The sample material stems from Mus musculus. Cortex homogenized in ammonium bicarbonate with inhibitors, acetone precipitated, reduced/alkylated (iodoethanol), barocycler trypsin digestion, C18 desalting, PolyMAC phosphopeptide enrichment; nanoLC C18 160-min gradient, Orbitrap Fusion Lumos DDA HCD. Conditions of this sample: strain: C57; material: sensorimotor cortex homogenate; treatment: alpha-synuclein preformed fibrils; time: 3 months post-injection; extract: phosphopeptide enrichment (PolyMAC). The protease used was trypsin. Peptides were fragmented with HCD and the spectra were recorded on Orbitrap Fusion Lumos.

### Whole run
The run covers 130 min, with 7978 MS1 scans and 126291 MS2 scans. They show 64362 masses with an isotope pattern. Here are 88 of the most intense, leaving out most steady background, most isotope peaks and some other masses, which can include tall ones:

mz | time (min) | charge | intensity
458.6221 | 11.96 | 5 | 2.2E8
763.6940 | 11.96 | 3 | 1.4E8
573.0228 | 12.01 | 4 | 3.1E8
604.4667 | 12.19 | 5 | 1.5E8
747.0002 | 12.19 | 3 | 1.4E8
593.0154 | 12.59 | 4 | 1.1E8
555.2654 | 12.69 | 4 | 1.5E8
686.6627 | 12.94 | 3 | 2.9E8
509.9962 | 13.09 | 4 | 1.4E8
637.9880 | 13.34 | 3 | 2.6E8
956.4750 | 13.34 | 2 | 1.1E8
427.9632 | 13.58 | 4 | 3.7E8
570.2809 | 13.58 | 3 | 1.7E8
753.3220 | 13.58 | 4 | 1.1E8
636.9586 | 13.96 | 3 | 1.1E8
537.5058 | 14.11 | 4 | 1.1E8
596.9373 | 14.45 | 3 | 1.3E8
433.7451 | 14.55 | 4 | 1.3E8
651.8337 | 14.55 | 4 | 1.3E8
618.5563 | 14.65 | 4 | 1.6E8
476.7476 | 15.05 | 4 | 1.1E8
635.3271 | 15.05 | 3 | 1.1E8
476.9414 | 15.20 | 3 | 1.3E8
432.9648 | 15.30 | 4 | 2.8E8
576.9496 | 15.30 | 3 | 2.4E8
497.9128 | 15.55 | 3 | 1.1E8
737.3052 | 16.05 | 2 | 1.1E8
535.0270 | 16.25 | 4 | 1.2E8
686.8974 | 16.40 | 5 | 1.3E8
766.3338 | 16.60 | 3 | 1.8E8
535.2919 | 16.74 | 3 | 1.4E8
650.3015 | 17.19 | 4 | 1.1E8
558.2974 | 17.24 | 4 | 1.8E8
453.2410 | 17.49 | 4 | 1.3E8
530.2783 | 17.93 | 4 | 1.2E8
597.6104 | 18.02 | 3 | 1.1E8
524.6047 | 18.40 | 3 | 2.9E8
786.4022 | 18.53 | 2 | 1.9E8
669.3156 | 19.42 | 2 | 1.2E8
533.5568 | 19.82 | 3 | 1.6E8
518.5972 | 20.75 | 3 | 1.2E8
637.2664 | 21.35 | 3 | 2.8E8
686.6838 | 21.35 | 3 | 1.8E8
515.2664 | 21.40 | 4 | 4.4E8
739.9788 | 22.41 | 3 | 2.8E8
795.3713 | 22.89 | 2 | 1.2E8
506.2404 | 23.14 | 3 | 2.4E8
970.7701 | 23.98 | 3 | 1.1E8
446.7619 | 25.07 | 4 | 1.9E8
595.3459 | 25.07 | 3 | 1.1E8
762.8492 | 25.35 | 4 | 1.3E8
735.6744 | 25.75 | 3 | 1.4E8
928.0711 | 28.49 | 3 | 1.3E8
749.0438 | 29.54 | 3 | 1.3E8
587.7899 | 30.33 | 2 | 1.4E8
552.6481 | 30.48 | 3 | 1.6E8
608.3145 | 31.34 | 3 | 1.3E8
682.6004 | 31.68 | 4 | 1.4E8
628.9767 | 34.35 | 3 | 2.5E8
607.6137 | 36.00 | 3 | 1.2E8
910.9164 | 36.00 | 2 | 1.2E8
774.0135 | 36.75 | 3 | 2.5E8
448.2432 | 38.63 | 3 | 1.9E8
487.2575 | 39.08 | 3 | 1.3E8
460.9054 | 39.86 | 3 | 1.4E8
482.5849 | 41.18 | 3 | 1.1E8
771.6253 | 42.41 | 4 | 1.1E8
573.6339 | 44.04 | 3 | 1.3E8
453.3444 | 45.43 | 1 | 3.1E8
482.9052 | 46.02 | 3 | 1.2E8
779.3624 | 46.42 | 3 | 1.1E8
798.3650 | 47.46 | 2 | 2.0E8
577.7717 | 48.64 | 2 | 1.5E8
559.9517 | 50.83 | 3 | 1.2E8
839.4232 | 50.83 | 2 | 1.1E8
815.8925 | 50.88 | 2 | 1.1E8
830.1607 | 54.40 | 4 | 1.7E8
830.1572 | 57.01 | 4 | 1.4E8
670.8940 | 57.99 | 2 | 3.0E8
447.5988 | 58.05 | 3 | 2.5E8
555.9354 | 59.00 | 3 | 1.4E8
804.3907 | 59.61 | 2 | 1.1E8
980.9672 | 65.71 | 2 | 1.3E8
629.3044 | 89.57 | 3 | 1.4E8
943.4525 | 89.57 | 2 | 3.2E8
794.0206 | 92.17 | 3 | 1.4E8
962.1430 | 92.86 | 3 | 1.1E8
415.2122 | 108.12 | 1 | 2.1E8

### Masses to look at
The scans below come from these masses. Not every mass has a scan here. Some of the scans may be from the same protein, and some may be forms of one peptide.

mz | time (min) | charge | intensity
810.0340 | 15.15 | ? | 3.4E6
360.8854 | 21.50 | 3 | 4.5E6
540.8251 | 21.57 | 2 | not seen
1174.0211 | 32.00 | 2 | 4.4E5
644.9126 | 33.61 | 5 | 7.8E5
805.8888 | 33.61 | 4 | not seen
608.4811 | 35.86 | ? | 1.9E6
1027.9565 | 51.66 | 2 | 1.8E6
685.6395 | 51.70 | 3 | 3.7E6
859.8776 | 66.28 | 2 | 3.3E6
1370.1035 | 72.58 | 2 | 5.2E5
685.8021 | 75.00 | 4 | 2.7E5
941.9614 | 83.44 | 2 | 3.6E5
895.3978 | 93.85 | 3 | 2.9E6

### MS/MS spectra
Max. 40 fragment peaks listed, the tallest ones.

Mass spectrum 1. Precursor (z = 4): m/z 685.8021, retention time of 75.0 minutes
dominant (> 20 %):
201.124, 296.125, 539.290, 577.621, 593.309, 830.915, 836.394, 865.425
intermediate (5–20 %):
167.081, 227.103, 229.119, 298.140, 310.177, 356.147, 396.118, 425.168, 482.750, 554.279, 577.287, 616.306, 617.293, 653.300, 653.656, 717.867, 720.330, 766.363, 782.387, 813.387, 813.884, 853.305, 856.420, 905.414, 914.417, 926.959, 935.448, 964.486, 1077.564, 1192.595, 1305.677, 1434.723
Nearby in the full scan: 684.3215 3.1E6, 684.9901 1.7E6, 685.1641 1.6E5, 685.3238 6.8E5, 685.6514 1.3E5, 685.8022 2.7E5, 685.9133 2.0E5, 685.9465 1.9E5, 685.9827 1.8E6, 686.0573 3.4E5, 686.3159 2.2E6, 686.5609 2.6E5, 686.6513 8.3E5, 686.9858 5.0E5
Best hit: DHC[Carbamidomethyl]QWGSPFSVIEYEC[Carbamidomethyl]KPN[Deamidated]ETR (confidence 55%)
Source protein: CB1 cannabinoid receptor-interacting protein 1 (Cnrip1, Q5M8N0), if the peptide is right
What each peak is:
- y5, 617.29
- y11²⁺, 720.33
- y13²⁺, 813.39
- y13²⁺ iso1, 813.88
- b7-H2O, 853.31
- y7, 905.41
- y15²⁺, 935.45

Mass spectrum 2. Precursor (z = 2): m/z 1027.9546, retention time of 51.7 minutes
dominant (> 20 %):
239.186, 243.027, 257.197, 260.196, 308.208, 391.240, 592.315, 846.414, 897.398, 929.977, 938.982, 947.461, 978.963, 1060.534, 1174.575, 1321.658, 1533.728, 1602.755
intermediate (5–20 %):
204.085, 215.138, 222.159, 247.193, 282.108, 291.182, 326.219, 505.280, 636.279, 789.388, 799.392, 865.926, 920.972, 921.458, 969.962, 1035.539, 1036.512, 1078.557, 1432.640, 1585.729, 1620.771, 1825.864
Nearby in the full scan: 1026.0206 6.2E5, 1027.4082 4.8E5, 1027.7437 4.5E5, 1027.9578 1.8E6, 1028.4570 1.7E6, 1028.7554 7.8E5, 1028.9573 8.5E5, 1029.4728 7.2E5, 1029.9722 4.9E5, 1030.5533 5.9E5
Best hit: KKS[Phospho]PDFNLTGS[Phospho]QSNMLK (confidence 90%); else KKS[Phospho]PDFNLTGSQS[Phospho]NMLK (confidence 5%)
Same sequence; the site is what is uncertain.
Source protein: Glutamate receptor ionotropic, NMDA 2A (Grin2a, P35436)
What each peak is for the first candidate:
- internal LT, 215.14
- b2-H2O, 239.19
- b2, 257.20
- y2, 260.20
- b3-H3PO4, 326.22
- y3, 391.24
- y4, 505.28
- y5, 592.32
- b5, 636.28
- y7-H3PO4, 789.39
- y8-H3PO4, 846.41
- b7, 897.40
- y9-H3PO4, 947.46
- p-H3PO4²⁺, 978.96
- y10-H3PO4, 1060.53
- y11-H3PO4, 1174.58
- y12-H3PO4, 1321.66
- y14-H3PO4, 1533.73

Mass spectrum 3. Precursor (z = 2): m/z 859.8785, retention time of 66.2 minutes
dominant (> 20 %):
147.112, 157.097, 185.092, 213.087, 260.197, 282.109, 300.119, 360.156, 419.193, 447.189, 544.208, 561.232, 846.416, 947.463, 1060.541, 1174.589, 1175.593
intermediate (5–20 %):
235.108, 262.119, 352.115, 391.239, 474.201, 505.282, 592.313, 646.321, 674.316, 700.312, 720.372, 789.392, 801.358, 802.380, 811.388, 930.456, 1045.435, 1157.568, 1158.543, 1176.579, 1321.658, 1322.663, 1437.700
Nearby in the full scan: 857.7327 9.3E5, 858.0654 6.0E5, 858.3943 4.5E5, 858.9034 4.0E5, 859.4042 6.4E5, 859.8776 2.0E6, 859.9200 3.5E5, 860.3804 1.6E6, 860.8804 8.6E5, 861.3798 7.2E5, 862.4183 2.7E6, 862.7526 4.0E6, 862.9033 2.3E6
Compared with scan 2, this peptide measures about 336.15 Da lighter. Recurring here: scan 2's y2, y3, y4 and y5. Shifted by that mass: scan 2's b5 to 300.12 (b3 here), b7 to 561.23 (b5 here).
Best hit: SPDFNLTGS[Phospho]QSNMLK (confidence 99%)
Source protein: Glutamate receptor ionotropic, NMDA 2A (Grin2a, P35436)
What each peak is:
- y1, 147.11
- a2, 157.10
- b2, 185.09
- internal PD, 213.09
- y2, 260.20
- internal FN, 262.12
- b3-H2O, 282.11
- b3, 300.12
- internal PDF, 360.16
- y3, 391.24
- a4, 419.19
- b4, 447.19
- internal PDFN, 474.20
- y4, 505.28
- b5-NH3, 544.21
- b5, 561.23
- y5, 592.31
- a6, 646.32
- b6, 674.32
- y6, 720.37
- y7-H3PO4, 789.39
- y8-H3PO4, 846.42
- y9-H3PO4, 947.46
- y9, 1045.44
- y10-H3PO4, 1060.54
- y11-H3PO4, 1174.59
- y12-H3PO4, 1321.66
- y12-H3PO4 iso1, 1322.66

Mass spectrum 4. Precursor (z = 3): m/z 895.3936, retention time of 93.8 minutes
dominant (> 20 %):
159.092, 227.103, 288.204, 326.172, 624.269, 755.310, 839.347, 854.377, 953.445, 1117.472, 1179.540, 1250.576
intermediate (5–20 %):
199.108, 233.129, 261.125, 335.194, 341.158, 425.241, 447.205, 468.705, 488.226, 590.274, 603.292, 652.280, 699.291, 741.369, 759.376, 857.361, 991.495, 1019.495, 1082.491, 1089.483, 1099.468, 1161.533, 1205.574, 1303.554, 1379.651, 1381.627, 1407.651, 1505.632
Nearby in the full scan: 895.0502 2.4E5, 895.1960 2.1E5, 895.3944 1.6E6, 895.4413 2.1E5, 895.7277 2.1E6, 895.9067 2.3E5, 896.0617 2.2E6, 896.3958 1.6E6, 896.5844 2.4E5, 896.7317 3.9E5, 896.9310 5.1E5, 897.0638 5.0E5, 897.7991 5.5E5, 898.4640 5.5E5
Best hit: RDS[Phospho]FIGTPYWMAPEVVMC[Carbamidomethyl]ETSK (confidence 99%)
Source protein: STE20-like serine/threonine-protein kinase (Slk, O54988)
What each peak is:
- y3-H2O²⁺, 159.09
- internal TP, 199.11
- internal PE, 227.10
- internal PY-CO, 233.13
- internal PY, 261.13
- internal PEV, 326.17
- y3, 335.19
- b3-H3PO4, 341.16
- internal PEVV, 425.24
- y4-NH3, 447.21
- b8-H2O²⁺, 468.71
- b4-H3PO4, 488.23
- y10²⁺, 590.27
- b10-H3PO4²⁺, 603.29
- y5, 624.27
- b10²⁺, 652.28
- b5, 699.29
- y6, 755.31
- b7-H3PO4, 759.38
- b7-H2O, 839.35
- y7, 854.38
- b7, 857.36
- y8, 953.45
- b9-H3PO4, 1019.50
- y9, 1082.49
- a9, 1089.48
- b9-H2O, 1099.47
- b9, 1117.47
- y10-H2O, 1161.53
- y10, 1179.54
- b10-H3PO4, 1205.57
- y11, 1250.58
- b10, 1303.55
- y12, 1381.63
- b12-H3PO4, 1407.65
- b12, 1505.63

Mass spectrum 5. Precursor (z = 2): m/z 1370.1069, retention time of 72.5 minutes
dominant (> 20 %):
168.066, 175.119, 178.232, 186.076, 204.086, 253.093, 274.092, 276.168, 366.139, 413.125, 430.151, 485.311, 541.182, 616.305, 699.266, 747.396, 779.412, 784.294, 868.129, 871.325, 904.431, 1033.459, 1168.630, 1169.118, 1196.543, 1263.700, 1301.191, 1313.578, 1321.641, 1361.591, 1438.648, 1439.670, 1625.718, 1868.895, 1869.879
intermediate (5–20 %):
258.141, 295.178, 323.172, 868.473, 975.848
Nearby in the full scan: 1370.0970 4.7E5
Best hit: DHC[Carbamidomethyl]QWGSPFSVIEYEC[Carbamidomethyl]KPNETR (confidence 99%)
Source protein: CB1 cannabinoid receptor-interacting protein 1 (Cnrip1, Q5M8N0)
What each peak is:
- y1, 175.12
- b2, 253.09
- y2, 276.17
- b3, 413.13
- b4, 541.18
- y5, 616.31
- b6, 784.29
- b7, 871.33
- y7, 904.43
- y8, 1033.46
- y9, 1196.54
- p-NH3²⁺, 1361.59
- y11, 1438.65
- y15, 1868.90

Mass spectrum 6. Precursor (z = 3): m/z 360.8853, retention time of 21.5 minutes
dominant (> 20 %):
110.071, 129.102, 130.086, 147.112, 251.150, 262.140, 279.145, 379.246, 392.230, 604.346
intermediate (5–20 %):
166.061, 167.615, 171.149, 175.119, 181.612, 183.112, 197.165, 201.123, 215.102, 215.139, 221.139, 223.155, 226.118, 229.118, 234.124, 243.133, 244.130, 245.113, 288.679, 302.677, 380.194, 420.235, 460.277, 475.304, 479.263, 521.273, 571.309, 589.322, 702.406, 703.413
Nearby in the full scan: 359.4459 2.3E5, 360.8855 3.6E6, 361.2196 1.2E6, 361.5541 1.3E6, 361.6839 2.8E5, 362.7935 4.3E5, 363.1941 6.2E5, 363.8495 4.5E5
Best hit: KIHLEVVDK (confidence 99%)
Source protein: Sodium channel regulatory subunit beta-1 (Scn1b, P97952)
What each peak is:
- H immonium, 110.07
- y1-H2O, 129.10
- y1-NH3, 130.09
- y1, 147.11
- b3-NH3²⁺, 181.61
- internal EV-CO, 201.12
- internal VD, 215.10
- internal LE-CO, 215.14
- internal IH-CO, 223.16
- internal EV, 229.12
- internal LE, 243.13
- y2-H2O, 244.13
- y2-NH3, 245.11
- internal IH, 251.15
- y2, 262.14
- b5-NH3²⁺, 302.68
- b3, 379.25
- internal HLE, 380.19
- y7²⁺, 420.24
- y4, 460.28
- b4-NH3, 475.30
- internal HLEV, 479.26
- y5-H2O, 571.31
- y5, 589.32
- b5-NH3, 604.35
- y6, 702.41
- b6-NH3, 703.41

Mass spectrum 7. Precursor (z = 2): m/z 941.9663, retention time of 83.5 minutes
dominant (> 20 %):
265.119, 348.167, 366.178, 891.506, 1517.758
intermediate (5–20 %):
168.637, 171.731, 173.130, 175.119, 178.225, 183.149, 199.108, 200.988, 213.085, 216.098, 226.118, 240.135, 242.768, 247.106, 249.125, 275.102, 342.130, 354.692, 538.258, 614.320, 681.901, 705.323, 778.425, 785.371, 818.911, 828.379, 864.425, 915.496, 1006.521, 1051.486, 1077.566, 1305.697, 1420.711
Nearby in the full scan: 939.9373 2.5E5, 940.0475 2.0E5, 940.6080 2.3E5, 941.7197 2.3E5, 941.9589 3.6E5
Best hit: DLHPDEVADLFQVTQR (confidence 99%)
Source protein: Bis(5'-adenosyl)-triphosphatase (Fhit, O89106)
What each peak is:
- y1, 175.12
- internal PD, 213.09
- internal PDE, 342.13
- b3-H2O, 348.17
- b3, 366.18
- y5-NH3, 614.32
- y6, 778.43
- y14-H2O²⁺, 818.91
- y7, 891.51
- y8, 1006.52
- y9, 1077.57
- y11, 1305.70
- y12, 1420.71
- y13, 1517.76

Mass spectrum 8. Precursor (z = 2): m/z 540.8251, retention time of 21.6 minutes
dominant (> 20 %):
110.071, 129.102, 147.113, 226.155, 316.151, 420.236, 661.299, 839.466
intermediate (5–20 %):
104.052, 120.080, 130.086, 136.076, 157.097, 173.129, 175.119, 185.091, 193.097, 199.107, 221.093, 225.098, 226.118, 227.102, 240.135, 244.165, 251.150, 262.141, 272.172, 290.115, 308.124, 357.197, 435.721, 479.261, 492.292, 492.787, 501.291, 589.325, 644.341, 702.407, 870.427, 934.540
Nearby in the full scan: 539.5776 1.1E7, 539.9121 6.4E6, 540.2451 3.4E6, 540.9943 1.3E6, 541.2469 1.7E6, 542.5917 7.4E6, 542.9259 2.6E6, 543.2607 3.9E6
The same neutral mass as scan 6, in a different charge state and at about the same time. Recurring here: scan 6's y1, y2, y5, y6 and y7²⁺.
Best hit: KIHLEVVDK (confidence 99%)
Source protein: Sodium channel regulatory subunit beta-1 (Scn1b, P97952)
What each peak is:
- H immonium, 110.07
- y1-H2O, 129.10
- y1-NH3, 130.09
- y1, 147.11
- y2, 262.14
- y7²⁺, 420.24
- internal HLEV, 479.26
- y5, 589.33
- y6, 702.41
- y7, 839.47
- b8, 934.54

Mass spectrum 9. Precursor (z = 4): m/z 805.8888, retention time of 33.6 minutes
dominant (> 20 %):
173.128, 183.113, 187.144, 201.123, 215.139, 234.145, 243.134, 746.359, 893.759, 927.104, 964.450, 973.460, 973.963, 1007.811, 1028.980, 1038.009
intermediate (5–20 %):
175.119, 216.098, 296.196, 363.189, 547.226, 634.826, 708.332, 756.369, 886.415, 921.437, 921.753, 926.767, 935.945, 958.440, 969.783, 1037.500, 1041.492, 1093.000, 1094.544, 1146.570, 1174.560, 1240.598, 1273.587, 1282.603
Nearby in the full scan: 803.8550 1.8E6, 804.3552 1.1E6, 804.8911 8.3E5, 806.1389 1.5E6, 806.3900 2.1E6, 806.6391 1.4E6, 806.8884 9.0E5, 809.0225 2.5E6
Best hit: VTLETNTDC[Carbamidomethyl]LKPEEDRNKENQETLESK (confidence 90%)
Source protein: STE20-like serine/threonine-protein kinase (Slk, O54988)
What each peak is:
- a2, 173.13
- b2-H2O, 183.11
- b2, 201.12
- y2, 234.15
- b3-H2O, 296.20
- y3, 363.19
- y23³⁺, 926.77
- y23³⁺ iso1, 927.10
- y16-H2O²⁺, 964.45
- y24³⁺, 969.78
- y16²⁺, 973.46
- y16²⁺ iso1, 973.96
- y17²⁺, 1037.50
- y17²⁺ iso1, 1038.01
- y21-NH3²⁺, 1273.59

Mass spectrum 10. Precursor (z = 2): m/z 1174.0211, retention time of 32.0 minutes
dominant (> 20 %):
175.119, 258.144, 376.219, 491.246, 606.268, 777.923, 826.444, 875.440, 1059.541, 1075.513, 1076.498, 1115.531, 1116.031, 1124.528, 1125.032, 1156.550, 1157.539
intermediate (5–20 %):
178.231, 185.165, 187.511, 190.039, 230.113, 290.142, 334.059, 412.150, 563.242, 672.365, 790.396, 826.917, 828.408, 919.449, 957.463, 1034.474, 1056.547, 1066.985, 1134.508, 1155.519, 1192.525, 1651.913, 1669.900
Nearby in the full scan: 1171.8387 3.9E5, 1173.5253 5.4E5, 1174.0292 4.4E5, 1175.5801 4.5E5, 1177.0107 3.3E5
Best hit: VITSDRSS[Phospho]EVGTDEALDDTQK isolated at M+1 (confidence 60%); else VITSDRS[Phospho]SEVGTDEALDDTQK isolated at M+1 (confidence 30%); else VITS[Phospho]DRSSEVGTDEALDDTQK isolated at M+1 (confidence 5%)
Same sequence; the site is what is uncertain.
Source protein: STE20-like serine/threonine-protein kinase (Slk, O54988)
What each peak is for the first candidate:
- a2, 185.17
- y2-NH3, 258.14
- y3, 376.22
- y4, 491.25
- y5, 606.27
- b6, 672.37
- y7, 790.40
- b8-H3PO4, 828.41
- y8, 919.45
- b9-H3PO4, 957.46
- y9, 1034.47
- b10-H3PO4, 1056.55
- p-H3PO4²⁺, 1124.53
- p-H3PO4²⁺ iso1, 1125.03
- y11, 1192.53

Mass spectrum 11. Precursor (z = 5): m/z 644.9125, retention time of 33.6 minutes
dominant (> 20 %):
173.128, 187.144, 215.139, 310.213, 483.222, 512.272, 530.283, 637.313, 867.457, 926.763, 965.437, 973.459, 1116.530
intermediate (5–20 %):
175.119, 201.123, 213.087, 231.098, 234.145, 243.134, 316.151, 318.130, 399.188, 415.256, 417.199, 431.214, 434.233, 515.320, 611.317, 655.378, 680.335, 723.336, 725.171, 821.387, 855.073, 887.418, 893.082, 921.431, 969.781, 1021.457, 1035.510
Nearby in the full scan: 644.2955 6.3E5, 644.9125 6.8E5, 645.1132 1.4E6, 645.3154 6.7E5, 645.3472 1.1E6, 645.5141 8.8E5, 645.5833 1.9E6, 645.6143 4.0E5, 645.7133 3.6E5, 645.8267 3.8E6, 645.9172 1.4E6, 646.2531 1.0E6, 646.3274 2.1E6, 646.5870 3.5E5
Same neutral mass as scan 9, in a different charge state and at about the same time. Recurring here: scan 9's b2, y2, y16²⁺, y23³⁺ and y24³⁺.
Best hit: VTLETNTDC[Carbamidomethyl]LKPEEDRNKENQETLESK (confidence 90%)
Source protein: STE20-like serine/threonine-protein kinase (Slk, O54988)
What each peak is:
- a2, 173.13
- b2, 201.12
- y2, 234.15
- y20³⁺, 821.39
- y21³⁺, 855.07
- y22³⁺, 893.08
- y23³⁺, 926.76
- y24³⁺, 969.78
- y16²⁺, 973.46
Another precursor seems to contribute: RLPEDLYNDR, 2+, precursor 645.83. Ions: y1 175.12, b5 611.32, y5 680.34, y8 1021.46, b9 1116.53

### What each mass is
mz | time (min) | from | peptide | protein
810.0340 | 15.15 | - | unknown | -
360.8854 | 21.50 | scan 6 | KIHLEVVDK | Scn1b
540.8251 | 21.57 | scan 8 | KIHLEVVDK | Scn1b
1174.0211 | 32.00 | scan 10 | VITSDRSS[Phospho]EVGTDEALDDTQK isolated at M+1 (site uncertain) | Slk
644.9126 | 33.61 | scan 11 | VTLETNTDC[Carbamidomethyl]LKPEEDRNKENQETLESK | Slk
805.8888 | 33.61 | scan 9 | VTLETNTDC[Carbamidomethyl]LKPEEDRNKENQETLESK | Slk
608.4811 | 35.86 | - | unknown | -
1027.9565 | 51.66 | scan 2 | KKS[Phospho]PDFNLTGS[Phospho]QSNMLK (site uncertain) | Grin2a
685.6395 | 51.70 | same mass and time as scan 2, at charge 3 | KKS[Phospho]PDFNLTGS[Phospho]QSNMLK (site uncertain) | Grin2a
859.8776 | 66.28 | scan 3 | SPDFNLTGS[Phospho]QSNMLK | Grin2a
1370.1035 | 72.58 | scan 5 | DHC[Carbamidomethyl]QWGSPFSVIEYEC[Carbamidomethyl]KPNETR | Cnrip1
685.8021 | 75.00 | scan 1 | DHC[Carbamidomethyl]QWGSPFSVIEYEC[Carbamidomethyl]KPN[Deamidated]ETR (uncertain) | Cnrip1, if the peptide is right
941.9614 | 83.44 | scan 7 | DLHPDEVADLFQVTQR | Fhit
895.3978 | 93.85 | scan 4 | RDS[Phospho]FIGTPYWMAPEVVMC[Carbamidomethyl]ETSK | Slk

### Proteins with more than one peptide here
- Scans 2 and 3: 2 peptides of Glutamate receptor ionotropic, NMDA 2A (Grin2a, P35436). These scans cover residues 880-896 of its 1464 residues.
- Scans 4, 9, 10 and 11: 3 peptides of STE20-like serine/threonine-protein kinase (Slk, O54988). These scans cover residues 187-208, 454-480 and 536-556 of its 1233 residues.